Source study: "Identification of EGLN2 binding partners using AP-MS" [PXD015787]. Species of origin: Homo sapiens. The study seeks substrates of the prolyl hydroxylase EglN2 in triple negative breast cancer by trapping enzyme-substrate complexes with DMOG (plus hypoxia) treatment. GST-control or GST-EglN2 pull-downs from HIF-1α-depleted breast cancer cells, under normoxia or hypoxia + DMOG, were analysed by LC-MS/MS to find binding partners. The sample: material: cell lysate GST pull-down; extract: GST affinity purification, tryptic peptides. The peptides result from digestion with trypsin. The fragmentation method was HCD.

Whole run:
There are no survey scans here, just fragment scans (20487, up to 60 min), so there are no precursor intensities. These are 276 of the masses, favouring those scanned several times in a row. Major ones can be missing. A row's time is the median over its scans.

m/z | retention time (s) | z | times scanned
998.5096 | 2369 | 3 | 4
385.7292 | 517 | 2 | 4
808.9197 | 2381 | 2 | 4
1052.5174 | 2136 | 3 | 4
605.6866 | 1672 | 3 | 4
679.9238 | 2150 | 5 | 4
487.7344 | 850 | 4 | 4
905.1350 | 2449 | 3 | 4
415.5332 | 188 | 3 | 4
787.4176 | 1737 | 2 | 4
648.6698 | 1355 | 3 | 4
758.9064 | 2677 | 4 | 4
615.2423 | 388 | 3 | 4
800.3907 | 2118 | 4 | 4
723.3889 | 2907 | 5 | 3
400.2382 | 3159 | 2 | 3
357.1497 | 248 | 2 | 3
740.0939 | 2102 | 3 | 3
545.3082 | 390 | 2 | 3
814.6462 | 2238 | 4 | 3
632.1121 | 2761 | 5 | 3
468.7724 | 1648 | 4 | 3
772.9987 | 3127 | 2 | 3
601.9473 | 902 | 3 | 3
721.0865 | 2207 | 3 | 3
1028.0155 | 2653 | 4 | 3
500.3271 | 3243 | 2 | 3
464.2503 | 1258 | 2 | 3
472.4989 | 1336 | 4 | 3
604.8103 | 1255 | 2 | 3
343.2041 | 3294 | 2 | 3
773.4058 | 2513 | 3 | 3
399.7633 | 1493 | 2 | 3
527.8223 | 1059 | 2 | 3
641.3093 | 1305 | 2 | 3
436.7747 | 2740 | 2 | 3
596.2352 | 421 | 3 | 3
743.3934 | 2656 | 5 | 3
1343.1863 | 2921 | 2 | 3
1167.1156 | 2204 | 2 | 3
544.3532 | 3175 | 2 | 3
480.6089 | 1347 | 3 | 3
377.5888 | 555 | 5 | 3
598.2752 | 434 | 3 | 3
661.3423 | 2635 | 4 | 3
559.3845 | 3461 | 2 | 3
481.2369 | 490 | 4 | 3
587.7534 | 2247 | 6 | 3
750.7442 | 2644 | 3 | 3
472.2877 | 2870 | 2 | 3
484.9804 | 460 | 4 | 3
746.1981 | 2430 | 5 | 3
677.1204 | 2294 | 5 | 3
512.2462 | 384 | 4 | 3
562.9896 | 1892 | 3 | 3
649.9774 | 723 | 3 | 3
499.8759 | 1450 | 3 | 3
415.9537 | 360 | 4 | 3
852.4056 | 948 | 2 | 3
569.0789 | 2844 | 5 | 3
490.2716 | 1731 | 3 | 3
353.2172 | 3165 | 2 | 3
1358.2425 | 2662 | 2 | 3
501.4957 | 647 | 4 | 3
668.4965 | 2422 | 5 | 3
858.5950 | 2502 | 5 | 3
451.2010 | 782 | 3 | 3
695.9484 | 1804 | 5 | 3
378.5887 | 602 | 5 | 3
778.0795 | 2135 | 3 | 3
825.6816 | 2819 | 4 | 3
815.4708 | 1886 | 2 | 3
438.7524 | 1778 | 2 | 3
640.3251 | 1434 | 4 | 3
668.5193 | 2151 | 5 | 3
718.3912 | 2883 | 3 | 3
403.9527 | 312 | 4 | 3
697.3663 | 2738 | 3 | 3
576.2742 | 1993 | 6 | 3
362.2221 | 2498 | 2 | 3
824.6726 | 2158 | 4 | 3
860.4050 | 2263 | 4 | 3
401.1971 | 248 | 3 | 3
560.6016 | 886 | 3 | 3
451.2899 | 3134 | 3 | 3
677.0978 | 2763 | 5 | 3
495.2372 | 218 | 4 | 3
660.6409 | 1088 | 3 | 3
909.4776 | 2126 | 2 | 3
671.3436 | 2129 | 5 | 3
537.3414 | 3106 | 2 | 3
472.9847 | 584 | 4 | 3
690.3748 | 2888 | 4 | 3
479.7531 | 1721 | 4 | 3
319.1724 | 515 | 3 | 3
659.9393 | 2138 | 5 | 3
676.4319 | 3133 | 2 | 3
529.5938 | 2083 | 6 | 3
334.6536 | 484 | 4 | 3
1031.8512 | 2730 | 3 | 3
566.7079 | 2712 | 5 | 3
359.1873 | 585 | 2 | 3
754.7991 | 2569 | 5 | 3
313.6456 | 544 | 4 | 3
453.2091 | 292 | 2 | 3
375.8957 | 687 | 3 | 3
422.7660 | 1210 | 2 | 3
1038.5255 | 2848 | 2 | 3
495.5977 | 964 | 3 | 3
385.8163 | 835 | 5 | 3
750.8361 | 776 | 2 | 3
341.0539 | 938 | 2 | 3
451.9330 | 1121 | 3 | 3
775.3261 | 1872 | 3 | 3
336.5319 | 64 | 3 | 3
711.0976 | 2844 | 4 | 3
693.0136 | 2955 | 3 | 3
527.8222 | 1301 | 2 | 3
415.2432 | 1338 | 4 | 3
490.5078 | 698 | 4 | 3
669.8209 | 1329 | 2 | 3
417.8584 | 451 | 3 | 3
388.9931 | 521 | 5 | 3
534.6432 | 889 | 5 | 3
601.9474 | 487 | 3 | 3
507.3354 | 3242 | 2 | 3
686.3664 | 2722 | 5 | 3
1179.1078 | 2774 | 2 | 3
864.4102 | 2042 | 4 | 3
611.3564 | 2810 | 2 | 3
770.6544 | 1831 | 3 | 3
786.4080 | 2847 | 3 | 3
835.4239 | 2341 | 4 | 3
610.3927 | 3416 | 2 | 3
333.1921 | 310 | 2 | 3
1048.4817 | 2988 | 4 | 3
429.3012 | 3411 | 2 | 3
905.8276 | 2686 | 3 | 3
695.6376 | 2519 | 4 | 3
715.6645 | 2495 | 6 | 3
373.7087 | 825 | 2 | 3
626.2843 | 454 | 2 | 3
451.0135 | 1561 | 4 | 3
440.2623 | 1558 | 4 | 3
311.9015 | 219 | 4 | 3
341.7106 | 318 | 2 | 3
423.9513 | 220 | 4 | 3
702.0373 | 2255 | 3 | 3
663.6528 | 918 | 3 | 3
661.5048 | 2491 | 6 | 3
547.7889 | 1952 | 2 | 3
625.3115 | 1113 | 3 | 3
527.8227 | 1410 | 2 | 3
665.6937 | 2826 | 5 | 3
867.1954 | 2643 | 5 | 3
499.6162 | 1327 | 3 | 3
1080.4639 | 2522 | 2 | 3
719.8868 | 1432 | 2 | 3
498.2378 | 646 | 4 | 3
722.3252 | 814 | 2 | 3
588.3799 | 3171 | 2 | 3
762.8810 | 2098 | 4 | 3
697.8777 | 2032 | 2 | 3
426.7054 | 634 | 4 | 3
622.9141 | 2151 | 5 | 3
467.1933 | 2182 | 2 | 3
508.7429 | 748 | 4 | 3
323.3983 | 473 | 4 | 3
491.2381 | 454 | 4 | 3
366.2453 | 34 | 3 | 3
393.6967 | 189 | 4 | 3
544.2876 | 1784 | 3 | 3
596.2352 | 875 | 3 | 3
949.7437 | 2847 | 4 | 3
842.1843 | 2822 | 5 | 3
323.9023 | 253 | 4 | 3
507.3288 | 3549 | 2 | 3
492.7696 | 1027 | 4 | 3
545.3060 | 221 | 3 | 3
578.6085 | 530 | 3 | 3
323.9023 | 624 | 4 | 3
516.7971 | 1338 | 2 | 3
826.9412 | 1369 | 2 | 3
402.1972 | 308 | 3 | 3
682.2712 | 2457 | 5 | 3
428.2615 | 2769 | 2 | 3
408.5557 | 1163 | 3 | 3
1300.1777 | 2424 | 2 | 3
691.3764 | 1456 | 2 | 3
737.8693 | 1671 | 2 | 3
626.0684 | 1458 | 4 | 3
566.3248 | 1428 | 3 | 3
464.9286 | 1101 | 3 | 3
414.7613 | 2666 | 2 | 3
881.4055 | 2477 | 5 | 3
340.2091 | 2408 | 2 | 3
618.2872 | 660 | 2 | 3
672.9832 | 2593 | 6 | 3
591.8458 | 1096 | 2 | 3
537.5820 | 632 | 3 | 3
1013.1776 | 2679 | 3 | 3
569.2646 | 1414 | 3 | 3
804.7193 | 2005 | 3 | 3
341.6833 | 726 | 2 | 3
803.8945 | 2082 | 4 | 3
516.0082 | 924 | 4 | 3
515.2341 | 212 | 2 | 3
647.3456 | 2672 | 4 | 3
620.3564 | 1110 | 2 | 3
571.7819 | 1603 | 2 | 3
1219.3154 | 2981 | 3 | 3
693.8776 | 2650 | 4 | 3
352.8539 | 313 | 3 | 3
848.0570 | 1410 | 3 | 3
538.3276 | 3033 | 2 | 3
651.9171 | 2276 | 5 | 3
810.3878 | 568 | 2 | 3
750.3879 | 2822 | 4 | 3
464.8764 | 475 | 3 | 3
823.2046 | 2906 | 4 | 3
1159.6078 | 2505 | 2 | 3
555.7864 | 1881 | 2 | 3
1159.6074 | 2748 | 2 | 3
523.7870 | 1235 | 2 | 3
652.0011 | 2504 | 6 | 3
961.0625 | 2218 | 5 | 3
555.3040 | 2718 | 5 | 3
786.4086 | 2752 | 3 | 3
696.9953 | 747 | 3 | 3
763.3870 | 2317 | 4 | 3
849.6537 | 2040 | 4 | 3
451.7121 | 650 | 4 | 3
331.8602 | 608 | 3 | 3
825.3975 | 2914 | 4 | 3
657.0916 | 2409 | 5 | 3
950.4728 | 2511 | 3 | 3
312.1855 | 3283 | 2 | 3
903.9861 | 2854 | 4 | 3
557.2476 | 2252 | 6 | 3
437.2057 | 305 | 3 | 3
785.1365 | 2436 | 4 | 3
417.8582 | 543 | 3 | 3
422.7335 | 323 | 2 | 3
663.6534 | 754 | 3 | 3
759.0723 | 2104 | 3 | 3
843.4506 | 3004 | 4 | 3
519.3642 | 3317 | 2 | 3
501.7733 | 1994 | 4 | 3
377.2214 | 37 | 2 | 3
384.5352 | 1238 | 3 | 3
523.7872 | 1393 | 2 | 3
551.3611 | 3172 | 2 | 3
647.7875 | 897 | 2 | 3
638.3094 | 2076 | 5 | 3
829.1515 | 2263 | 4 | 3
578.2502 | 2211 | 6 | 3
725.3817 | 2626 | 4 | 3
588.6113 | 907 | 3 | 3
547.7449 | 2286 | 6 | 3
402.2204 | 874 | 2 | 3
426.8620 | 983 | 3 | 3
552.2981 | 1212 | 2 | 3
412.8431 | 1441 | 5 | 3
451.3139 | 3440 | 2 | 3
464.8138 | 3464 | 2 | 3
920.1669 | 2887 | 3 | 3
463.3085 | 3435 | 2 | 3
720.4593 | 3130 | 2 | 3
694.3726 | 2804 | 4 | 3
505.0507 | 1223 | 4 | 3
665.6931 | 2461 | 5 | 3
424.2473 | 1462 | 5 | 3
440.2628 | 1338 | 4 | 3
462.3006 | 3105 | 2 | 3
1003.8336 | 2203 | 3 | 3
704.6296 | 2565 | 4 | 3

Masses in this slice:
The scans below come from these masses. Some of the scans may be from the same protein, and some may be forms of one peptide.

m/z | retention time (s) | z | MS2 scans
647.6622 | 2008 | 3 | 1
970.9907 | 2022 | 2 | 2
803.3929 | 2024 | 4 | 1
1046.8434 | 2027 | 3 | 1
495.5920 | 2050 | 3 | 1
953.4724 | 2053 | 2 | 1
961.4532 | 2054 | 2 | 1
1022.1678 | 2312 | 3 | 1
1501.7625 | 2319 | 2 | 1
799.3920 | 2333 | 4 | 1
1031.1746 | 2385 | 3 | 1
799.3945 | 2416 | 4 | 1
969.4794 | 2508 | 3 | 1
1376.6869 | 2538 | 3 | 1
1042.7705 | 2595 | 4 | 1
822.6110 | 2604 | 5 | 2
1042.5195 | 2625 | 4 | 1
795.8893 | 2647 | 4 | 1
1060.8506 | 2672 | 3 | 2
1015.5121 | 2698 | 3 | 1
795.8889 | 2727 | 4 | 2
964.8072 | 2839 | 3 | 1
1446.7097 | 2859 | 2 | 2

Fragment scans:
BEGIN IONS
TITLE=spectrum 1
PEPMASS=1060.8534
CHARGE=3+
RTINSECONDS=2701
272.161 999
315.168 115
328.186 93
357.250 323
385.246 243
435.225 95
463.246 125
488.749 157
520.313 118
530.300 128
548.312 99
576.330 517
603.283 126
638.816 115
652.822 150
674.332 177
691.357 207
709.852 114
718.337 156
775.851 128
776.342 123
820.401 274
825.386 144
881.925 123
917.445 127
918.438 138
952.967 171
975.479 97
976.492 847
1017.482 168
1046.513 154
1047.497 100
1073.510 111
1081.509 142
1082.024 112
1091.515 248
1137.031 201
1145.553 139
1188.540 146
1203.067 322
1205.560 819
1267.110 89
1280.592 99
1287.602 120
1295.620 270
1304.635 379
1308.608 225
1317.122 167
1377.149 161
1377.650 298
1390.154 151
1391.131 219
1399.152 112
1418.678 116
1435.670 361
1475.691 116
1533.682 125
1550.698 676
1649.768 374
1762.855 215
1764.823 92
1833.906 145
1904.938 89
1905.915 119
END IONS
Peptide candidates:
1. TLGLYGK[+43.0058]DQQEAALVDMVNDGVEDLRC[+57.0215]K | 85%
Source protein: Glutathione S-transferase P (GSTP1, P09211)
Explained peaks:
272.16 → b3
328.19 → internal-LVD
357.25 → a4
385.25 → b4
463.25 → y3
488.75 → y8^2
520.31 → a5
530.30 → b5-H2O
548.31 → b5
576.33 → y4
603.28 → y10^2
638.82 → b11^2
652.82 → y11^2
674.33 → b12^2
691.36 → y5
709.85 → b13^2
718.34 → y12^2
775.85 → y13^2
820.40 → y6
825.39 → y14^2
881.93 → y15^2
917.45 → y16^2
952.97 → y17^2
976.49 → y8
1017.48 → y18^2
1073.51 → y9-H2O
1081.51 → y19^2
1091.52 → y9
1137.03 → y20-NH3^2
1145.55 → y20^2
1188.54 → y10-NH3
1203.07 → y21^2
1205.56 → y10
1287.60 → y11-NH3
1304.64 → y11
1308.61 → y23-NH3^2
1317.12 → y23^2
1390.15 → y24-NH3^2
1418.68 → b13
1435.67 → y12
1533.68 → y13-NH3
1550.70 → y13
1649.77 → y14
1762.86 → y15
1833.91 → y16
1904.94 → y17

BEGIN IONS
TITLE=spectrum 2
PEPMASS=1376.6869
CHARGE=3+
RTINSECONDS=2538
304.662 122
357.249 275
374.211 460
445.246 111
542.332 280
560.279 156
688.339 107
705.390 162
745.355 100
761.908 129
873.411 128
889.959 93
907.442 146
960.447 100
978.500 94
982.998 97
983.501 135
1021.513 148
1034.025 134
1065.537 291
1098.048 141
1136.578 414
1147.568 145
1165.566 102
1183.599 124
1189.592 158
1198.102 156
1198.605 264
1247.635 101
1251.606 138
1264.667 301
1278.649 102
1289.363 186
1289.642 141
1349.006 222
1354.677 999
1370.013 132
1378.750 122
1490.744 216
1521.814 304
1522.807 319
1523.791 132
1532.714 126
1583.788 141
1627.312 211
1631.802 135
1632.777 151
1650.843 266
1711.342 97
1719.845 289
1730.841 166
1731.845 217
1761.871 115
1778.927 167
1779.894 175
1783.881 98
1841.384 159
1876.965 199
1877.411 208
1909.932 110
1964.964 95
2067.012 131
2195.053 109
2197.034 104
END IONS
Peptide candidates:
1. M[+15.9949]LLADQGQSWKEEVVTVETWQEGSLKASC[+57.0215]LYGQLPK with an M+3 precursor | 95%
Source protein: Glutathione S-transferase P (GSTP1, P09211)
Explained peaks:
357.25 → y3
374.21 → b3
445.25 → b4
542.33 → y5
560.28 → b5
688.34 → b6
705.39 → y6
745.36 → b7
873.41 → b8
889.96 → y16^2
907.44 → b16-H2O^2
960.45 → b9
978.50 → y8
983.00 → y17^2
983.50 → y17^2+i
1021.51 → b18-H2O^2
1065.54 → y9
1098.05 → y19^2
1136.58 → y10
1147.57 → y20^2
1165.57 → b20-NH3^2
1189.59 → y21-NH3^2
1198.10 → y21^2
1198.61 → y21^2+i
1247.64 → y22^2
1264.67 → y11
1370.01 → precursor-NH3^3
1521.81 → y14
1522.81 → y14+i
1532.71 → b13
1631.80 → b14
1650.84 → y15
1730.84 → b15
1731.85 → b15+i
1761.87 → y16-NH3
1778.93 → y16
1964.96 → y17
2195.05 → y19

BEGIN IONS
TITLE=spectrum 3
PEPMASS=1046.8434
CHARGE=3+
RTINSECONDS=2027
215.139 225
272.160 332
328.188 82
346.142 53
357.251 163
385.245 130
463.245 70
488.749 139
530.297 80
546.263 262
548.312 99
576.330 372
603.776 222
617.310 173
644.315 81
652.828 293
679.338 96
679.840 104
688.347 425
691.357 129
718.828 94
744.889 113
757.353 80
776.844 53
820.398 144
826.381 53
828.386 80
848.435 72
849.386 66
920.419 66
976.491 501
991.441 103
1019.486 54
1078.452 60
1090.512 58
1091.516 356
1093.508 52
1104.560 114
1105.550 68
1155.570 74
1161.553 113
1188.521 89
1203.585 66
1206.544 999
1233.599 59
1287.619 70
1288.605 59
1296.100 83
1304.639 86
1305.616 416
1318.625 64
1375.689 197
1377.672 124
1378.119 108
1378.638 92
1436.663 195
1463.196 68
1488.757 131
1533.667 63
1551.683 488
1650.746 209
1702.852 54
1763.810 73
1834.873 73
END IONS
Against scan 1, the neutral mass is about 42.03 Da lighter. The peaks in common include that scan's b4, b5, y3, y4, y5, y6, y8^2 and y9. Shifted by that mass, divided by the ion's charge: that scan's y23^2 to 1296.10.
Peptide candidates:
1. TLGLYGKDQQEAALVDMVN[+0.9840]DGVEDLRC[+57.0215]K | 99%
Source protein: Glutathione S-transferase P (GSTP1, P09211)
Explained peaks:
215.14 → b2
272.16 → b3
328.19 → internal-LVD
346.14 → internal-VDM
357.25 → a4
385.25 → b4
463.25 → y3
488.75 → y8^2
530.30 → b5-H2O
546.26 → y9^2
548.31 → b5
576.33 → y4
603.78 → y10^2
617.31 → b11^2
644.32 → b12-NH3^2
652.83 → b12^2
679.34 → b13-H2O^2
679.84 → b13-NH3^2
688.35 → b13^2
691.36 → y5
718.83 → y12^2
744.89 → b14^2
820.40 → y6
1091.52 → y9
1104.56 → b10
1188.52 → y10-H2O
1206.54 → y10
1233.60 → b11
1287.62 → b12-NH3
1296.10 → y23^2
1304.64 → b12
1305.62 → y11
1375.69 → b13
1436.66 → y12
1488.76 → b14
1533.67 → y13-H2O
1551.68 → y13
1650.75 → y14
1702.85 → b16
1834.87 → y16

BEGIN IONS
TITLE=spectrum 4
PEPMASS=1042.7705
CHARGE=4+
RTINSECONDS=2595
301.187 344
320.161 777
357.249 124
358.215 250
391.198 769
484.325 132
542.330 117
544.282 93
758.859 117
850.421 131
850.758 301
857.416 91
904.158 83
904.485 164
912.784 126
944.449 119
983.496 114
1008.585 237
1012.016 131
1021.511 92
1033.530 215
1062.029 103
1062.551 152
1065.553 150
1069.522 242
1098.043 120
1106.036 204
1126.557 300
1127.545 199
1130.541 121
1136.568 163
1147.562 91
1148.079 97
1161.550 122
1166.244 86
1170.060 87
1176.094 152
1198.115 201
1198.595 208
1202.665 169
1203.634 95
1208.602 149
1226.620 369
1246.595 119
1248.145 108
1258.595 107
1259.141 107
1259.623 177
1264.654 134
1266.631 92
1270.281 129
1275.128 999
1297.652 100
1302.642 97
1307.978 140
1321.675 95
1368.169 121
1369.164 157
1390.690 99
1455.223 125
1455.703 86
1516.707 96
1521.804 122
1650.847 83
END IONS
Peptide candidates:
1. M[+15.9949]LLADQGQSWK[+43.0058]EEVVTVETWQEGSLKASC[+57.0215]LYGQLPK | 15%
2. [+43.0058]-M[+15.9949]LLADQGQSWKEEVVTVETWQEGSLKASC[+57.0215]LYGQLPK | 15%
The doubt is over which residue is modified.
Source protein: Glutathione S-transferase P (GSTP1, P09211), if the peptide is right
Explained peaks (top candidate):
357.25 → y3
542.33 → y5
1033.53 → y18^2
1065.55 → y9
1098.04 → y19^2
1136.57 → y10
1147.56 → y20^2
1198.12 → y21^2
1259.62 → b21^2
1264.65 → y11
1516.71 → b26^2
1521.80 → y14
1650.85 → y15

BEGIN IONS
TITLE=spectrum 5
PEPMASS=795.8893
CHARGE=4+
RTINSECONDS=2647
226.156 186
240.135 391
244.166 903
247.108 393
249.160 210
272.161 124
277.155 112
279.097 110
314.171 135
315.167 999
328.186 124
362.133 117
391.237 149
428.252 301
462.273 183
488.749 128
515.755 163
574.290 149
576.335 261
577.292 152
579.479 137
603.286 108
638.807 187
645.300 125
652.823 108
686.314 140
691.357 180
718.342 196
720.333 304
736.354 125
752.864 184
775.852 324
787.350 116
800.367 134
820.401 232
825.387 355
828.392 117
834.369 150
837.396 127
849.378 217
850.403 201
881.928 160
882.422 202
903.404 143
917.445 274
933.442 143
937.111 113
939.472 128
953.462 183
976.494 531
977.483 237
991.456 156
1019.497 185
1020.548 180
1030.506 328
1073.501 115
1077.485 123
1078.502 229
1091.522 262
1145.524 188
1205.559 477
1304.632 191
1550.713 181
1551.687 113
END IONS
The same neutral mass as scan 1, at another charge. A modification may sit on another residue here, which would move the fragments between the two sites. Shared peaks include scan 1's y11, y11^2, y12^2, y13, y13^2, y14^2, y15^2 and y16^2.
Peptide candidates:
1. [+43.0058]-TLGLYGKDQQEAALVDMVNDGVEDLRC[+57.0215]K | 90%
Source protein: Glutathione S-transferase P (GSTP1, P09211)
Explained peaks:
240.14 → b2-H2O
249.16 → internal-LY-CO
277.16 → internal-LY
315.17 → b3
328.19 → internal-LVD
428.25 → b4
462.27 → internal-LYGK
488.75 → y8^2
574.29 → b10^2
576.34 → y4
603.29 → y10^2
638.81 → b11^2
652.82 → y11^2
691.36 → y5
718.34 → y12^2
775.85 → y13^2
820.40 → y6
825.39 → y14^2
881.93 → y15^2
882.42 → y15^2+i
917.45 → y16^2
976.49 → y8
1073.50 → y9-H2O
1091.52 → y9
1205.56 → y10
1304.63 → y11
1550.71 → y13

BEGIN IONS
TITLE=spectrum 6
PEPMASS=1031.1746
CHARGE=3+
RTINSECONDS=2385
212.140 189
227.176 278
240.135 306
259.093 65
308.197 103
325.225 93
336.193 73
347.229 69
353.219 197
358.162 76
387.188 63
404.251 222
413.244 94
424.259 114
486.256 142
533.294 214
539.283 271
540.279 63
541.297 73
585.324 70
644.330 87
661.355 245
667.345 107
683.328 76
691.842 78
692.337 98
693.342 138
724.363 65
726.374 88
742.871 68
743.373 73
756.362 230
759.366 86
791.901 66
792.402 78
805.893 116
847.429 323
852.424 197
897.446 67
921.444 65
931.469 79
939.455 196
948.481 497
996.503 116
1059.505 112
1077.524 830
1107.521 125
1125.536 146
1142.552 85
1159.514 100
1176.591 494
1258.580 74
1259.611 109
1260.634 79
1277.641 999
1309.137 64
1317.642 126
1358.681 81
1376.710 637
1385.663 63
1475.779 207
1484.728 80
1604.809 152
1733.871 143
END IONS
Peptide candidates: unknown

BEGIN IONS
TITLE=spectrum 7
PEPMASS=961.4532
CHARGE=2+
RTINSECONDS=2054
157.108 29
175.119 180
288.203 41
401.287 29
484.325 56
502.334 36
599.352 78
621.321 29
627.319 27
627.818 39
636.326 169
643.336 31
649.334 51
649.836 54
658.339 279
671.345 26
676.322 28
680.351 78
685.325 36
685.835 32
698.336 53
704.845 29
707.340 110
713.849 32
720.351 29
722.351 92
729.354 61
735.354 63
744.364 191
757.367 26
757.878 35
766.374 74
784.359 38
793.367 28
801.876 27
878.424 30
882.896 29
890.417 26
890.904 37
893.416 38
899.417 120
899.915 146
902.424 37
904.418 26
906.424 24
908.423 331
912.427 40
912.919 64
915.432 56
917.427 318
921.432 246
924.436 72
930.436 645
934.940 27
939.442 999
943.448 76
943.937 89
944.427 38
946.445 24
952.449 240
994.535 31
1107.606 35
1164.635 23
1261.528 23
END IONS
Peptide candidates: unidentified

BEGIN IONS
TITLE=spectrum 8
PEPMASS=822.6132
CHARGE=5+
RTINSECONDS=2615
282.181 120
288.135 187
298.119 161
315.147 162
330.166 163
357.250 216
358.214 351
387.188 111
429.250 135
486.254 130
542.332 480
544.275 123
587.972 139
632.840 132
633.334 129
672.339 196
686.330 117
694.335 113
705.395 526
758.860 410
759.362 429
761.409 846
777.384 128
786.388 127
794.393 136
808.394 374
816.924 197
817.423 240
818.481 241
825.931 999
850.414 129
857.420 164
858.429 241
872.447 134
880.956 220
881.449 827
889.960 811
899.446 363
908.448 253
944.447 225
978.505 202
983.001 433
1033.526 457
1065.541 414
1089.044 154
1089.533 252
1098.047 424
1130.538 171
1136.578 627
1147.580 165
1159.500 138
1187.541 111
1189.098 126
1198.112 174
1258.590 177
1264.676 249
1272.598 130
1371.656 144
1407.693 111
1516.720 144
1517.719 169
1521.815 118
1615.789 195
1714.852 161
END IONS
Peptide candidates:
1. MLLADQGQSWKEEVVTVETWQEGSLKASC[+57.0215]LYGQLPK | 99%
Source protein: Glutathione S-transferase P (GSTP1, P09211)
Explained peaks:
288.14 → internal-TW
315.15 → internal-WQ
330.17 → internal-TVE
357.25 → y3
358.21 → b3
387.19 → internal-KEE
429.25 → b4
486.25 → internal-KEEV
542.33 → y5
632.84 → y11^2
672.34 → b6
694.34 → b12^2
705.40 → y6
758.86 → b13^2
759.36 → b13^2+i
761.41 → y14^2
808.39 → b14^2
816.92 → y15-H2O^2
817.42 → y15-NH3^2
818.48 → y7
825.93 → y15^2
857.42 → b8
880.96 → y16-H2O^2
881.45 → y16-NH3^2
889.96 → y16^2
899.45 → b16-H2O^2
908.45 → b16^2
944.45 → b9
978.51 → y8
983.00 → y17^2
1033.53 → y18^2
1065.54 → y9
1089.04 → y19-H2O^2
1089.53 → y19-NH3^2
1098.05 → y19^2
1130.54 → b10
1136.58 → y10
1147.58 → y20^2
1189.10 → y21-H2O^2
1198.11 → y21^2
1264.68 → y11
1516.72 → b13
1517.72 → b13+i
1521.82 → y14
1615.79 → b14
1714.85 → b15

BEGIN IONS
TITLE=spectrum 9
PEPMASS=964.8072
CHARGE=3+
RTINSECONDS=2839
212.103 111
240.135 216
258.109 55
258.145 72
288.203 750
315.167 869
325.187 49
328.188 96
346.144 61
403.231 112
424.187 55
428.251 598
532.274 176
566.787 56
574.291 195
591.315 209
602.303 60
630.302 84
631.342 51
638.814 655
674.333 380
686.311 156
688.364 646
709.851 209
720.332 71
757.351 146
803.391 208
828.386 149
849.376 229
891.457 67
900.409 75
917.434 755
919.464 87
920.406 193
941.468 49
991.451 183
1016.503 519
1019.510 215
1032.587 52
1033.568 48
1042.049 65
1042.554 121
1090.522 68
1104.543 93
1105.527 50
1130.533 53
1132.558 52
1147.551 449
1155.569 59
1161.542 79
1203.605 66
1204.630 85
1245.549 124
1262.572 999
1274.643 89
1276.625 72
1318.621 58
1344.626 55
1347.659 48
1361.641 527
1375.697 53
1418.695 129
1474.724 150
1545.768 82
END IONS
Against scan 5, this peptide measures about 288.13 Da lighter. Recurring here: that scan's b3, b4, b10^2 and b11^2. Shifted by that mass: that scan's y4 to 288.20 (y2 here), y5 to 403.23 (y3 here), y6 to 532.27 (y4 here), y8 to 688.36 (y6 here), y9 to 803.39 (y7 here).
Peptide candidates:
1. [+43.0058]-TLGLYGKDQQEAALVDMVNDGVEDLR | 90%
Source protein: Glutathione S-transferase P (GSTP1, P09211)
Explained peaks:
240.14 → b2-H2O
258.11 → internal-QE
258.15 → b2
288.20 → y2
315.17 → b3
328.19 → internal-LVD
346.14 → internal-VDM
403.23 → y3
428.25 → b4
532.27 → y4
574.29 → b10^2
591.32 → b5
630.30 → b11-NH3^2
631.34 → y5
638.81 → b11^2
674.33 → b12^2
688.36 → y6
709.85 → b13^2
803.39 → y7
891.46 → b8
900.41 → y8-NH3
917.43 → y8
1016.50 → y9
1019.51 → b9
1147.55 → y10
1245.55 → y11-NH3
1262.57 → y11
1276.63 → b11
1347.66 → b12
1361.64 → y12
1418.70 → b13
1474.72 → y13
1545.77 → y14

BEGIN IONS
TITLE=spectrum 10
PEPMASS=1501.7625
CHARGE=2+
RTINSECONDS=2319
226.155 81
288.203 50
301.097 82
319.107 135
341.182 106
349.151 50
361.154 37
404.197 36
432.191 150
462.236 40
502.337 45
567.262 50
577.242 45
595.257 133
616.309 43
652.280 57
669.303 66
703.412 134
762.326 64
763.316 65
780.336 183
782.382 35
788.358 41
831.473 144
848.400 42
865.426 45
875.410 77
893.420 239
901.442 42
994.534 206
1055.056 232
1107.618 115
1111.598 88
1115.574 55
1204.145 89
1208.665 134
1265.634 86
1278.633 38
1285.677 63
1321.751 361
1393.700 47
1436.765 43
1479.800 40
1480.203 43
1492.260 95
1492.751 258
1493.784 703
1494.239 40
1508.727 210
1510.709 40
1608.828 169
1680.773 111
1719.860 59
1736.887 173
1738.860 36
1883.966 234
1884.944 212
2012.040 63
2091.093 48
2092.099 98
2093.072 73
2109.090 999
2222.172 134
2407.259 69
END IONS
Peptide candidates:
1. ASC[+57.0215]LYGQLPKFQDGDLTLYQSNTILR with an M+1 precursor | 99%
Source protein: Glutathione S-transferase P (GSTP1, P09211)
Explained peaks:
226.16 → internal-PK
288.20 → y2
301.10 → b3-H2O
319.11 → b3
349.15 → internal-YGQ
361.15 → internal-SC[+57.0215]L
404.20 → a4
432.19 → b4
462.24 → internal-LYGQ
502.34 → y4
567.26 → a5
577.24 → b5-H2O
595.26 → b5
616.31 → internal-PKFQD
652.28 → b6
703.41 → y6
762.33 → b7-H2O
763.32 → b7-NH3
780.34 → b7
831.47 → y7
865.43 → a8
875.41 → b8-H2O
893.42 → b8
994.53 → y8
1055.06 → y18^2
1107.62 → y9
1111.60 → y19^2
1204.15 → y21^2
1208.67 → y10
1265.63 → b11
1285.68 → y22^2
1321.75 → y11
1393.70 → b12
1436.77 → y12
1492.26 → precursor-H2O^2
1492.75 → precursor-NH3^2
1493.78 → y13
1508.73 → b13
1608.83 → y14
1680.77 → b15
1719.86 → y15-NH3
1736.89 → y15
1883.97 → y16
2012.04 → y17
2091.09 → y18-H2O
2092.10 → y18-NH3
2109.09 → y18
2222.17 → y19
2407.26 → y21

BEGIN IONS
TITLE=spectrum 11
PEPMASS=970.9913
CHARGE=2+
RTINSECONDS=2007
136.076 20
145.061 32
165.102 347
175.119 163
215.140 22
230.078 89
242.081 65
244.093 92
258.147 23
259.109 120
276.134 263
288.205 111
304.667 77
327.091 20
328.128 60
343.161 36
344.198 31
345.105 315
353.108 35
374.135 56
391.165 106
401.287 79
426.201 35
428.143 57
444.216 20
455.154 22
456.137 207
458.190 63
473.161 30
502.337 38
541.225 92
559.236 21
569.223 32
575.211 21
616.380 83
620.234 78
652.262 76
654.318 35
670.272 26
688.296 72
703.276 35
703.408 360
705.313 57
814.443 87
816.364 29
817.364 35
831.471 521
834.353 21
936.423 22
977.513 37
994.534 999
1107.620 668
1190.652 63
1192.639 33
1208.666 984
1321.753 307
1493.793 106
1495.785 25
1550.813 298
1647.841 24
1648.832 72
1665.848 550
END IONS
Peptide candidates:
1. FQDGD[+57.0215]LTLYQSNTILR | 90%
Source protein: Glutathione S-transferase P (GSTP1, P09211)
Explained peaks:
136.08 → immonium Y
175.12 → y1
215.14 → internal-LT
230.08 → internal-GD[+57.0215]
244.09 → internal-QD
259.11 → b2-NH3
276.13 → b2
288.21 → y2
343.16 → internal-GD[+57.0215]L
345.11 → internal-DGD[+57.0215]
374.14 → b3-NH3
391.17 → b3
401.29 → y3
458.19 → internal-DGD[+57.0215]L
473.16 → internal-QDGD[+57.0215]
502.34 → y4
616.38 → y5
620.23 → b5
703.41 → y6
814.44 → y7-NH3
816.36 → b7-H2O
831.47 → y7
977.51 → y8-NH3
994.53 → y8
1107.62 → y9
1190.65 → y10-H2O
1208.67 → y10
1321.75 → y11
1493.79 → y12
1550.81 → y13
1647.84 → y14-H2O
1648.83 → y14-NH3
1665.85 → y14

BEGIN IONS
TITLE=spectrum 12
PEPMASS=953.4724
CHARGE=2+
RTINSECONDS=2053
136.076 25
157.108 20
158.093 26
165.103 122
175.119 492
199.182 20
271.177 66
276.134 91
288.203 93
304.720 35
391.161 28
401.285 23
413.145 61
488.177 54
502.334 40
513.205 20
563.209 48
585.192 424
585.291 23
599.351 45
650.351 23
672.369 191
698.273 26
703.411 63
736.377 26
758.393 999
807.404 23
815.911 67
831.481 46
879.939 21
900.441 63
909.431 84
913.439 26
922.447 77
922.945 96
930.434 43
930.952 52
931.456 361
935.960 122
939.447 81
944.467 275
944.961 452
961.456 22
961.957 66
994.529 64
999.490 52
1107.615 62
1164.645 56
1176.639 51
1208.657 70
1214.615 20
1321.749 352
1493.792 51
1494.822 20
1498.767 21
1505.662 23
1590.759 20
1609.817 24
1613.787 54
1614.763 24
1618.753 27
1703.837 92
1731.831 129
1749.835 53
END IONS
Compared with scan 11, this peptide measures about 35.04 Da lighter. Shared peaks include that scan's y3, y4, y6, y7, y8, y9, y10 and y11. Moved by the same mass: scan 11's b5 to 585.19.
Peptide candidates:
1. FQDGDLTLYQSNTILR with a sodium ion in place of a proton (+21.982 Da) (unlocalised) | 90%
Source protein: Glutathione S-transferase P (GSTP1, P09211)
Explained peaks:
136.08 → immonium Y
157.11 → y1-H2O
158.09 → y1-NH3
175.12 → y1
271.18 → y2-NH3
276.13 → b2
288.20 → y2
401.29 → y3
413.15 → b3
502.33 → y4
585.19 → b5
599.35 → y5-NH3
698.27 → b6
703.41 → y6
807.40 → y14-NH3^2
815.91 → y14^2
831.48 → y7
879.94 → y15^2
944.47 → precursor-H2O^2
944.96 → precursor-NH3^2
994.53 → y8
1107.62 → y9
1208.66 → y10
1321.75 → y11
1493.79 → y13
1505.66 → b13
1613.79 → y14-NH3
1618.75 → b14
1703.84 → a15
1731.83 → b15

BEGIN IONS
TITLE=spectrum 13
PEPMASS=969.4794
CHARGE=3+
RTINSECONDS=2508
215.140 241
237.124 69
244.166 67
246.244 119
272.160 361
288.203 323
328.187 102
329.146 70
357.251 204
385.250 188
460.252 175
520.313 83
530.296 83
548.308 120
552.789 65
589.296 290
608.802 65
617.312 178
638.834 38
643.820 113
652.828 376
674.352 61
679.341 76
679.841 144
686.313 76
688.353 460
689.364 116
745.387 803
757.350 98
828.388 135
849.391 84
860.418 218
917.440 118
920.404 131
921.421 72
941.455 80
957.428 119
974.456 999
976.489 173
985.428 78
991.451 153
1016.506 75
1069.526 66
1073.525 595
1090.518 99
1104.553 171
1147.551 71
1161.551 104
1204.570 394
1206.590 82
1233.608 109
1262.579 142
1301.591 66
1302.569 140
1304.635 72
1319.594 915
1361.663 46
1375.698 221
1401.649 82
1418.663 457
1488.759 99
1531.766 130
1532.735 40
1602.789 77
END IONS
Against scan 3, the neutral mass is about 232.09 Da lighter. Shared peaks include scan 3's b5, b10, b11, b11^2, b12, b12^2, b13 and b14. Moved by the same mass: scan 3's y10 to 974.46 (y8 here), y11 to 1073.53 (y9 here), y12 to 1204.57 (y10 here), y13 to 1319.59 (y11 here), y14 to 1418.66 (y12 here).
Peptide candidates:
1. TLGLYGKDQQEAALVDMVNDGVED[+57.0215]LR | 85%
Source protein: Glutathione S-transferase P (GSTP1, P09211)
Explained peaks:
215.14 → b2
244.17 → a3
272.16 → b3
288.20 → y2
328.19 → internal-LVD
329.15 → internal-QEA
357.25 → a4
385.25 → b4
460.25 → y3
520.31 → a5
530.30 → b5-H2O
548.31 → b5
552.79 → b10^2
589.30 → y4
608.80 → b11-NH3^2
617.31 → b11^2
643.82 → b12-H2O^2
652.83 → b12^2
679.34 → b13-H2O^2
679.84 → b13-NH3^2
688.35 → y5
745.39 → y6
860.42 → y7
957.43 → y8-NH3
974.46 → y8
1073.53 → y9
1104.55 → b10
1204.57 → y10
1233.61 → b11
1301.59 → y11-H2O
1302.57 → y11-NH3
1304.64 → b12
1319.59 → y11
1375.70 → b13
1401.65 → y12-NH3
1418.66 → y12
1488.76 → b14
1531.77 → y13
1602.79 → y14

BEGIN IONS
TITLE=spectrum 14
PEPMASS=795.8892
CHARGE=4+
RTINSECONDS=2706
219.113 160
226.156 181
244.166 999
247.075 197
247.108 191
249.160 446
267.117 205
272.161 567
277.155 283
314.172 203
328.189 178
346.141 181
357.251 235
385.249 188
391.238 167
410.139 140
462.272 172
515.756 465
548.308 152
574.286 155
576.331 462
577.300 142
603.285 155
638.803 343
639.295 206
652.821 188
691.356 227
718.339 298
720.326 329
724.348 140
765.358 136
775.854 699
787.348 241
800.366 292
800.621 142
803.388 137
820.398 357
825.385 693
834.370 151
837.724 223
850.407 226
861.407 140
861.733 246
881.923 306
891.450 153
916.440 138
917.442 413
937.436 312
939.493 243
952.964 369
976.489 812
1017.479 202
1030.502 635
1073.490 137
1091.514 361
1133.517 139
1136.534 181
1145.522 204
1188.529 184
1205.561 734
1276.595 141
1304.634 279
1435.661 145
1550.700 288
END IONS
The same precursor as scan 5. A modification may sit on another residue here, which would move the fragments between the two sites. Recurring here: that scan's y11, y11^2, y12^2, y13, y13^2, y14^2, y15^2 and y16^2.
Peptide candidates:
1. TLGLYGK[+43.0058]DQQEAALVDMVNDGVEDLRC[+57.0215]K | 85%
Source protein: Glutathione S-transferase P (GSTP1, P09211)
Explained peaks:
244.17 → a3
247.08 → internal-DM
249.16 → internal-LY-CO
272.16 → b3
277.16 → internal-LY
328.19 → internal-LVD
346.14 → internal-VDM
357.25 → a4
385.25 → b4
548.31 → b5
574.29 → b10^2
576.33 → y4
603.29 → y10^2
638.80 → b11^2
652.82 → y11^2
691.36 → y5
718.34 → y12^2
775.85 → y13^2
803.39 → y6-NH3
820.40 → y6
825.39 → y14^2
881.92 → y15^2
891.45 → b8
917.44 → y16^2
952.96 → y17^2
976.49 → y8
1017.48 → y18^2
1073.49 → y9-H2O
1091.51 → y9
1136.53 → y20-H2O^2
1145.52 → y20^2
1188.53 → y10-NH3
1205.56 → y10
1276.60 → b11
1304.63 → y11
1435.66 → y12
1550.70 → y13

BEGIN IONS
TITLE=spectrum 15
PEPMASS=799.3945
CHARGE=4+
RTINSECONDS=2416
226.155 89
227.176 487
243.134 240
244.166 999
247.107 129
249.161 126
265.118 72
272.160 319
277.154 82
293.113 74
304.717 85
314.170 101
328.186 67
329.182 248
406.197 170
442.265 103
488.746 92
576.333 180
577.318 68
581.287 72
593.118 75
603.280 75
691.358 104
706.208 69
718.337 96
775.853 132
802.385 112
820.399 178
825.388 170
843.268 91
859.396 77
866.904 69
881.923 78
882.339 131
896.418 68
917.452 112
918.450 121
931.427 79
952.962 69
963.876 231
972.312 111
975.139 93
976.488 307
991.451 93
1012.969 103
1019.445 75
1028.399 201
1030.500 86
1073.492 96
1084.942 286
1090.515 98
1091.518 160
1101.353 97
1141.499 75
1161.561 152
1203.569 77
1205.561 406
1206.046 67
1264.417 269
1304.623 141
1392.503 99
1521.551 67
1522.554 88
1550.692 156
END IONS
Relative to scan 1, this peptide measures about 14.01 Da heavier. Shared peaks include scan 1's y11, y12^2, y13, y13^2, y14^2, y15^2, y16^2 and y17^2.
Peptide candidates:
1. [+57.0215]-TLGLYGKDQQEAALVDMVNDGVEDLRC[+57.0215]K | 70%
Source protein: Glutathione S-transferase P (GSTP1, P09211), if the peptide is right
Explained peaks:
244.17 → a2
249.16 → internal-LY-CO
272.16 → b2
277.15 → internal-LY
328.19 → internal-LVD
329.18 → b3
442.27 → b4
488.75 → y8^2
576.33 → y4
603.28 → y10^2
691.36 → y5
718.34 → y12^2
775.85 → y13^2
802.39 → y21^3
820.40 → y6
825.39 → y14^2
881.92 → y15^2
917.45 → y16^2
918.45 → y24^3
952.96 → y17^2
975.14 → y26^3
976.49 → y8
1073.49 → y9-H2O
1091.52 → y9
1205.56 → y10
1304.62 → y11
1550.69 → y13

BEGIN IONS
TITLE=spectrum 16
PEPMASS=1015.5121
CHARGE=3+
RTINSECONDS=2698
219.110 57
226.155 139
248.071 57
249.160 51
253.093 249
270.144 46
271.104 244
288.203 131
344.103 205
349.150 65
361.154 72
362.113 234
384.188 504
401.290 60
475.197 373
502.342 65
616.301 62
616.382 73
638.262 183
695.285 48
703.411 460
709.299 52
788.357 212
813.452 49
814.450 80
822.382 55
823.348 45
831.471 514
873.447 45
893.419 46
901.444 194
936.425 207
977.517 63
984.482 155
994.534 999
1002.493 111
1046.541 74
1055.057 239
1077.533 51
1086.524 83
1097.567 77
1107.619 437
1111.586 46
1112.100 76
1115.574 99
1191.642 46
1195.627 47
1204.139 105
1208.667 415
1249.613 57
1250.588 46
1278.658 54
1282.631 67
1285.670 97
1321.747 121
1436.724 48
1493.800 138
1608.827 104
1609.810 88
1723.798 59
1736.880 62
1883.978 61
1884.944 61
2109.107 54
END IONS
Compared with scan 11, the neutral mass is about 1103.55 Da heavier. Shared peaks include scan 11's y4, y5, y6, y7, y8, y9, y10 and y11. Shifted by that mass: scan 11's b5 to 1723.80 (b15 here).
Peptide candidates:
1. [+43.0058]-ASC[+57.0215]LYGQLPKFQDGDLTLYQSNTILR | 90%
Source protein: Glutathione S-transferase P (GSTP1, P09211)
Explained peaks:
226.16 → internal-PK
248.07 → internal-SC[+57.0215]
288.20 → y2
344.10 → b3-H2O
349.15 → internal-YGQ
361.15 → internal-SC[+57.0215]L
362.11 → b3
401.29 → y3
475.20 → b4
502.34 → y4
616.38 → y5
638.26 → b5
695.29 → b6
703.41 → y6
813.45 → y7-H2O
814.45 → y7-NH3
823.35 → b7
831.47 → y7
936.43 → b8
977.52 → y8-NH3
994.53 → y8
1046.54 → y18-NH3^2
1055.06 → y18^2
1107.62 → y9
1111.59 → y19^2
1191.64 → y10-NH3
1195.63 → y21-NH3^2
1204.14 → y21^2
1208.67 → y10
1285.67 → y22^2
1321.75 → y11
1493.80 → y13
1608.83 → y14
1723.80 → b15
1736.88 → y15
1883.98 → y16
2109.11 → y18

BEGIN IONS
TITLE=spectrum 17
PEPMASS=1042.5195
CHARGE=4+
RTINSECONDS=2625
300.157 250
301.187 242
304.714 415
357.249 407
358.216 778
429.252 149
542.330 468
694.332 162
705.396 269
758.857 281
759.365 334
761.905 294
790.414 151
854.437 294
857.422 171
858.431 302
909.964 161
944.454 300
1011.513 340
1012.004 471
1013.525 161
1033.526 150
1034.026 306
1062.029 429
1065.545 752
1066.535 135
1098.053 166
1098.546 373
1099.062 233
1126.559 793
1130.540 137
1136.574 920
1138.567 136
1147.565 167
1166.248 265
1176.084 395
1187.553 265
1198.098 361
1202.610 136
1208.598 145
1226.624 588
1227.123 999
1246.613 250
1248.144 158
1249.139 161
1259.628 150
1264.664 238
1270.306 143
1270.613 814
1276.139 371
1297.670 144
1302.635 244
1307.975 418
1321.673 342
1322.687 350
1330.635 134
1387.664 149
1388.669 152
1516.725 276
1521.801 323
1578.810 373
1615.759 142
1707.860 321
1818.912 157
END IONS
Against scan 8, this peptide measures about 58.02 Da heavier. The peaks in common include that scan's b13, b13^2, b14, y3, y5, y6, y9 and y10. Shifted by that mass, divided by the ion's charge: scan 8's y11 to 1322.69, y14^2 to 790.41, y17^2 to 1012.00, y21^2 to 1227.12.
Peptide candidates:
1. MLLADQGQSWKEEVVTVETWQEGSLK[+58.0055]ASC[+57.0215]LYGQLPK | 70%
Source protein: Glutathione S-transferase P (GSTP1, P09211), if the peptide is right
Explained peaks:
300.16 → internal-LAD
357.25 → y3
358.22 → b3
429.25 → b4
542.33 → y5
694.33 → b12^2
705.40 → y6
758.86 → b13^2
759.37 → b13^2+i
761.91 → y13^2
790.41 → y14^2
857.42 → b8
909.96 → y16-H2O^2
944.45 → b9
1012.00 → y17^2
1065.55 → y9
1130.54 → b10
1136.57 → y10
1208.60 → y31^3
1227.12 → y21^2
1270.61 → y33^3
1322.69 → y11
1387.66 → b12
1388.67 → b12+i
1516.73 → b13
1615.76 → b14
1818.91 → y16-H2O

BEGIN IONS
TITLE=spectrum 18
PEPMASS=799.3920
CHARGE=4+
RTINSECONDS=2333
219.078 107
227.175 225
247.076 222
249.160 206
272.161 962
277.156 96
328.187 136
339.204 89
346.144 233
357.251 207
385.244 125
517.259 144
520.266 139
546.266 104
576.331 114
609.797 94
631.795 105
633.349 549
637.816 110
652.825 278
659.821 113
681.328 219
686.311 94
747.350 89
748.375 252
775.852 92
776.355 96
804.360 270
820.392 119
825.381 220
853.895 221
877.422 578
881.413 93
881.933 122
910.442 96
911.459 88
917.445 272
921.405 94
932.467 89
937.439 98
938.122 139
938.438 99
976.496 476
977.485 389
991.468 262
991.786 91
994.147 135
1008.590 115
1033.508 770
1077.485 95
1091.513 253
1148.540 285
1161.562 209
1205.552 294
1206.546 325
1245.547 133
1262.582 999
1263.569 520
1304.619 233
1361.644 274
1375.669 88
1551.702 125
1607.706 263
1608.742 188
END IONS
Against scan 3, the neutral mass is about 56.03 Da heavier. Shared peaks include scan 3's b3, b4, b12^2 and b13. Shifted by that mass, divided by the ion's charge: scan 3's y10 to 1262.58, y10^2 to 631.80, y11 to 1361.64, y13 to 1607.71.
Peptide candidates:
1. TLGLYGKDQQEAALVDMVNDGVEDLRC[+57.0215]K[+57.0215] | 60%
2. TLGLYGKDQQEAALVDMVNDGVED[+57.0215]LRC[+57.0215]K | 10%
The doubt is over which residue is modified.
Source protein: Glutathione S-transferase P (GSTP1, P09211), if the peptide is right
Explained peaks (top candidate):
219.08 → internal-DM-CO
247.08 → internal-DM
249.16 → internal-LY-CO
272.16 → b3
277.16 → internal-LY
328.19 → internal-LVD
346.14 → internal-VDM
357.25 → a4
385.24 → b4
517.26 → y8^2
520.27 → y3
631.80 → y10^2
633.35 → y4
652.83 → b12^2
681.33 → y11^2
748.38 → y5
804.36 → y13^2
853.90 → y14^2
877.42 → y6
910.44 → y15^2
917.45 → b17^2
937.44 → y24^3
976.50 → b9
994.15 → y26^3
1033.51 → y8
1148.54 → y9
1245.55 → y10-NH3
1262.58 → y10
1361.64 → y11
1375.67 → b13
1607.71 → y13

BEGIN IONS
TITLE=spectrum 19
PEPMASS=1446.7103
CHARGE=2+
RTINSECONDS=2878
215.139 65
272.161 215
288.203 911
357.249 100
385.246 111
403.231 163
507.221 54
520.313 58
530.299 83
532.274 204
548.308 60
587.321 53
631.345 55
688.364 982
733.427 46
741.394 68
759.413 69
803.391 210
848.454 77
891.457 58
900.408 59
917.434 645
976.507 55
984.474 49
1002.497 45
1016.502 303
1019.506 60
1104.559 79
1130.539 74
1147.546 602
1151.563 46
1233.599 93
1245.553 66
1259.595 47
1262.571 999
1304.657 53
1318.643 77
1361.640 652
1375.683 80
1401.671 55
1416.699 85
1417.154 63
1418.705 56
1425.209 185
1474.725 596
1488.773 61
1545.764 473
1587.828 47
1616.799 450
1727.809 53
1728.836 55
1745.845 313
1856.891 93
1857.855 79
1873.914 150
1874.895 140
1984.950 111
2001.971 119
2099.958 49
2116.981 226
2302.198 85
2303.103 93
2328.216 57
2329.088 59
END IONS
The same neutral mass as scan 9, at another charge. A modification may sit on another residue here, which would move the fragments between the two sites. The peaks in common include that scan's y7, y8, y9, y10, y11, y12, y13 and y14.
Peptide candidates:
1. TLGLYGK[+43.0058]DQQEAALVDMVNDGVEDLR | 90%
Source protein: Glutathione S-transferase P (GSTP1, P09211)
Explained peaks:
215.14 → b2
272.16 → b3
288.20 → y2
357.25 → a4
385.25 → b4
403.23 → y3
507.22 → internal-YGK[+43.0058]D
520.31 → a5
530.30 → b5-H2O
532.27 → y4
548.31 → b5
587.32 → b6-H2O
631.35 → y5
688.36 → y6
759.41 → b7-NH3
803.39 → y7
891.46 → b8
900.41 → y8-NH3
917.43 → y8
1002.50 → b9-NH3
1016.50 → y9
1147.55 → y10
1245.55 → y11-NH3
1259.60 → b11-NH3
1262.57 → y11
1361.64 → y12
1401.67 → b13-NH3
1418.71 → b13
1474.73 → y13
1545.76 → y14
1616.80 → y15
1728.84 → b16-NH3
1873.91 → y17
2001.97 → y18
2099.96 → y19-NH3
2116.98 → y19

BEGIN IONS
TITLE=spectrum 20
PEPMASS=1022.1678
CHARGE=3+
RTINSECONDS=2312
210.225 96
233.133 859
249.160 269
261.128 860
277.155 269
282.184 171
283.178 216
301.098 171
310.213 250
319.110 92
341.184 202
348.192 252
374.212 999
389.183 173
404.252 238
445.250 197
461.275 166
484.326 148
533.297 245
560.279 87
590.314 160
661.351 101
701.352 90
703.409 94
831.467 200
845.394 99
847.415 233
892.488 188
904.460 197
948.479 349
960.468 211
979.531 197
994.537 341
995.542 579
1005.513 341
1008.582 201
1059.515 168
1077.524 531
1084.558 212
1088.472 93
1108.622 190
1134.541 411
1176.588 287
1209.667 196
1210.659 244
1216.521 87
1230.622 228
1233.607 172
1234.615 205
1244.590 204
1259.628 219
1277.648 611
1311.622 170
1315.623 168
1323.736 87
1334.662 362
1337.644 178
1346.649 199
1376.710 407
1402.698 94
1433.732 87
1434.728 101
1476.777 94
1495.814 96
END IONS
Peptide candidates:
1. M[+15.9949]LLADQGQSWK[+57.0215]EEVVTVETWQEGSLK | 35%
2. M[+15.9949]LLADQGQSWKE[+57.0215]EVVTVETWQEGSLK | 15%
3. M[+15.9949]LLADQGQSWKEE[+57.0215]VVTVETWQEGSLK | 15%
The doubt is over which residue is modified.
Source protein: Glutathione S-transferase P (GSTP1, P09211), if the peptide is right
Explained peaks (top candidate):
233.13 → a2
261.13 → b2
310.21 → b3-CH4SO
374.21 → b3
404.25 → y4
445.25 → b4
533.30 → y5
560.28 → b5
661.35 → y6
948.48 → y8
1059.52 → y9-H2O
1077.52 → y9
1176.59 → y10
1244.59 → y21-NH3^2
1259.63 → y11-H2O
1277.65 → y11
1337.64 → y23-NH3^2
1376.71 → y12
1402.70 → y24^2

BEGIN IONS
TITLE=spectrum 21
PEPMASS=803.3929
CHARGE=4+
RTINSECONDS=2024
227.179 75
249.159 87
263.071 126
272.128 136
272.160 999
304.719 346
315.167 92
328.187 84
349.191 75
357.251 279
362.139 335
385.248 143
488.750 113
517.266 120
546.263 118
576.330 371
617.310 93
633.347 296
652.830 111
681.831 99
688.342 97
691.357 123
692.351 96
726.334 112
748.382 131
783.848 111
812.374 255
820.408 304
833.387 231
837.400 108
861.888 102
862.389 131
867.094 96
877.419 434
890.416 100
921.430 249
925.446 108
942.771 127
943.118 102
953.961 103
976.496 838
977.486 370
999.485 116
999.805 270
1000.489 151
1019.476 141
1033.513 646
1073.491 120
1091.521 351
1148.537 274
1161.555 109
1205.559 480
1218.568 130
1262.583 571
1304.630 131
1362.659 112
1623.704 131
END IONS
Peptide candidates:
1. TLGLYGKDQQEAALVD[+57.0215]M[+15.9949]VNDGVEDLRC[+57.0215]K | 25%
2. TLGLYGK[+57.0215]DQQEAALVDM[+15.9949]VNDGVEDLRC[+57.0215]K | 20%
3. TLGLYGKD[+57.0215]QQEAALVDM[+15.9949]VNDGVEDLRC[+57.0215]K | 10%
The doubt is over which residue is modified.
Source protein: Glutathione S-transferase P (GSTP1, P09211), if the peptide is right
Explained peaks (top candidate):
272.16 → b3
357.25 → a4
385.25 → b4
488.75 → b9^2
546.26 → y9^2
576.33 → y4
617.31 → b11^2
652.83 → b12^2
688.34 → b13^2
691.36 → y5
726.33 → y12^2
812.37 → y13^2
820.41 → y6
861.89 → y14^2
862.39 → y14^2+i
942.77 → y24^3
953.96 → b17^2
976.50 → b9
999.49 → y26^3
1073.49 → y9-H2O
1091.52 → y9
1205.56 → y10
1304.63 → b12
1623.70 → y13

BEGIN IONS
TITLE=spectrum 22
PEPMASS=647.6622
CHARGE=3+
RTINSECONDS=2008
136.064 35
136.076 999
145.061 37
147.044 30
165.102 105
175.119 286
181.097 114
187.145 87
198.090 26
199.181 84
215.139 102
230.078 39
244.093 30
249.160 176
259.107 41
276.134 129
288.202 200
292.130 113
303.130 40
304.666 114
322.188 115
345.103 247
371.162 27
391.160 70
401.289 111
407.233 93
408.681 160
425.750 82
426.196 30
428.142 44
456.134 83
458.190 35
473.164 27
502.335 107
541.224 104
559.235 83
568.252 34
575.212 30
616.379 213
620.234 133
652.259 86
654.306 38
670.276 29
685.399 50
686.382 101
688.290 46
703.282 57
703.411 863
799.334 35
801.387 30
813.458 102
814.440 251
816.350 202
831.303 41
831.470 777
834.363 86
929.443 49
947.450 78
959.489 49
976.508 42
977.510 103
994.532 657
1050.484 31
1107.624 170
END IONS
The same neutral mass as scan 11, in a different charge state and at about the same time. Recurring here: scan 11's y2, y3, y4, y5, y6, y7, y8 and y9.
Peptide candidates:
1. FQDGD[+57.0215]LTLYQSNTILR | 65%
2. FQD[+57.0215]GDLTLYQSNTILR | 10%
The doubt is over which residue is modified.
Source protein: Glutathione S-transferase P (GSTP1, P09211), if the peptide is right
Explained peaks (top candidate):
136.08 → immonium Y
175.12 → y1
187.15 → internal-LT-CO
215.14 → internal-LT
230.08 → internal-GD[+57.0215]
244.09 → internal-QD
259.11 → b2-NH3
276.13 → b2
288.20 → y2
292.13 → internal-YQ
303.13 → internal-SNT
345.10 → internal-DGD[+57.0215]
391.16 → b3
401.29 → y3
407.23 → y7-H2O^2
458.19 → internal-DGD[+57.0215]L
473.16 → internal-QDGD[+57.0215]
502.34 → y4
616.38 → y5
620.23 → b5
685.40 → y6-H2O
686.38 → y6-NH3
703.41 → y6
813.46 → y7-H2O
814.44 → y7-NH3
816.35 → b7-H2O
831.47 → y7
834.36 → b7
929.44 → b8-H2O
947.45 → b8
977.51 → y8-NH3
994.53 → y8
1107.62 → y9

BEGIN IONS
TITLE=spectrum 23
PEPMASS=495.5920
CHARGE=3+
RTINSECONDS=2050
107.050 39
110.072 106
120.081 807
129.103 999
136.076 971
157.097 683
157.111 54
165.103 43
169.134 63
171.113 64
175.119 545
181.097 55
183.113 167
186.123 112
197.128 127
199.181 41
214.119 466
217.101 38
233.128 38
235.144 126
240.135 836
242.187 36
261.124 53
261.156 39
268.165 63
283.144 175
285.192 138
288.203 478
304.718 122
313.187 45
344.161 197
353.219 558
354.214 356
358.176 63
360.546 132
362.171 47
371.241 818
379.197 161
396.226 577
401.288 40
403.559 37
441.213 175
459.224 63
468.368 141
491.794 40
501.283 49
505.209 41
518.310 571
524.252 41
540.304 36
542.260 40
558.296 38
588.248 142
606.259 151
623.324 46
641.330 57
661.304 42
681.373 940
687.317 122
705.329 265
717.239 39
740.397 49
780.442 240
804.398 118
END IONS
Peptide candidates:
1. M[+15.9949]PPYTVVYFPVR | 99%
Source protein: Glutathione S-transferase P (GSTP1, P09211)
Explained peaks:
120.08 → immonium F
136.08 → immonium Y
169.13 → internal-PV-CO
175.12 → y1
181.10 → b2-CH4SO
186.12 → y3^2
197.13 → internal-PV
217.10 → a2
233.13 → internal-PY-CO
261.12 → internal-PY
344.16 → internal-PYT-H2O
354.21 → y3-NH3
358.18 → internal-PPY
362.17 → internal-PYT
371.24 → y3
441.21 → b4-CH4SO
459.22 → internal-PPYT
501.28 → y4-NH3
505.21 → b4
518.31 → y4
542.26 → b5-CH4SO
558.30 → internal-PPYTV
588.25 → b5-H2O
606.26 → b5
641.33 → b6-CH4SO
681.37 → y5
687.32 → b6-H2O
705.33 → b6
740.40 → b7-CH4SO
780.44 → y6
804.40 → b7

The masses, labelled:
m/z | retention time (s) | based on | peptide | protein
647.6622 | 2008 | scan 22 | FQDGD[+57.0215]LTLYQSNTILR (uncertain) | GSTP1, if the peptide is right
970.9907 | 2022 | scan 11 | FQDGD[+57.0215]LTLYQSNTILR | GSTP1
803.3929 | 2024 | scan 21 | TLGLYGKDQQEAALVD[+57.0215]M[+15.9949]VNDGVEDLRC[+57.0215]K (only a guess) | GSTP1, if the peptide is right
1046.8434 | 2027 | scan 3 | TLGLYGKDQQEAALVDMVN[+0.9840]DGVEDLRC[+57.0215]K | GSTP1
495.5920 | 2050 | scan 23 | M[+15.9949]PPYTVVYFPVR | GSTP1
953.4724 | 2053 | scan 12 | FQDGDLTLYQSNTILR + a sodium ion in place of a proton (+21.982 Da) (site open) | GSTP1
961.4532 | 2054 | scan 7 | no label | -
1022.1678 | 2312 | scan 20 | M[+15.9949]LLADQGQSWK[+57.0215]EEVVTVETWQEGSLK (only a guess) | GSTP1, if the peptide is right
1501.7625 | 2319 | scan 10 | ASC[+57.0215]LYGQLPKFQDGDLTLYQSNTILR with an M+1 precursor | GSTP1
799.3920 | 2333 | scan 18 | TLGLYGKDQQEAALVDMVNDGVEDLRC[+57.0215]K[+57.0215] (uncertain) | GSTP1, if the peptide is right
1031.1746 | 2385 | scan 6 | no label | -
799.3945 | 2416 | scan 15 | [+57.0215]-TLGLYGKDQQEAALVDMVNDGVEDLRC[+57.0215]K (uncertain) | GSTP1, if the peptide is right
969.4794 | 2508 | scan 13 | TLGLYGKDQQEAALVDMVNDGVED[+57.0215]LR | GSTP1
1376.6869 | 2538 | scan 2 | M[+15.9949]LLADQGQSWKEEVVTVETWQEGSLKASC[+57.0215]LYGQLPK with an M+3 precursor | GSTP1
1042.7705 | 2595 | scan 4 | M[+15.9949]LLADQGQSWK[+43.0058]EEVVTVETWQEGSLKASC[+57.0215]LYGQLPK (only a guess) | GSTP1, if the peptide is right
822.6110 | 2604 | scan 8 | MLLADQGQSWKEEVVTVETWQEGSLKASC[+57.0215]LYGQLPK | GSTP1
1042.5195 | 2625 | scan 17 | MLLADQGQSWKEEVVTVETWQEGSLK[+58.0055]ASC[+57.0215]LYGQLPK (uncertain) | GSTP1, if the peptide is right
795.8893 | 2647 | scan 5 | [+43.0058]-TLGLYGKDQQEAALVDMVNDGVEDLRC[+57.0215]K | GSTP1
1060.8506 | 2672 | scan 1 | TLGLYGK[+43.0058]DQQEAALVDMVNDGVEDLRC[+57.0215]K | GSTP1
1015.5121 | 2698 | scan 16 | [+43.0058]-ASC[+57.0215]LYGQLPKFQDGDLTLYQSNTILR | GSTP1
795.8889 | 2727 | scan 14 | TLGLYGK[+43.0058]DQQEAALVDMVNDGVEDLRC[+57.0215]K | GSTP1
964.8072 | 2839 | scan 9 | [+43.0058]-TLGLYGKDQQEAALVDMVNDGVEDLR | GSTP1
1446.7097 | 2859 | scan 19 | TLGLYGK[+43.0058]DQQEAALVDMVNDGVEDLR | GSTP1

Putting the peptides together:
- Scans 1, 2, 3, 5, 8, 9, 10, 11, 12, 13, 14, 16, 19 and 23: 6 peptides of Glutathione S-transferase P (GSTP1, P09211). These scans cover residues 1-12, 20-71 and 76-103 of its 210 residues. Scans 4, 15, 17, 18, 20, 21 and 22 may belong here too.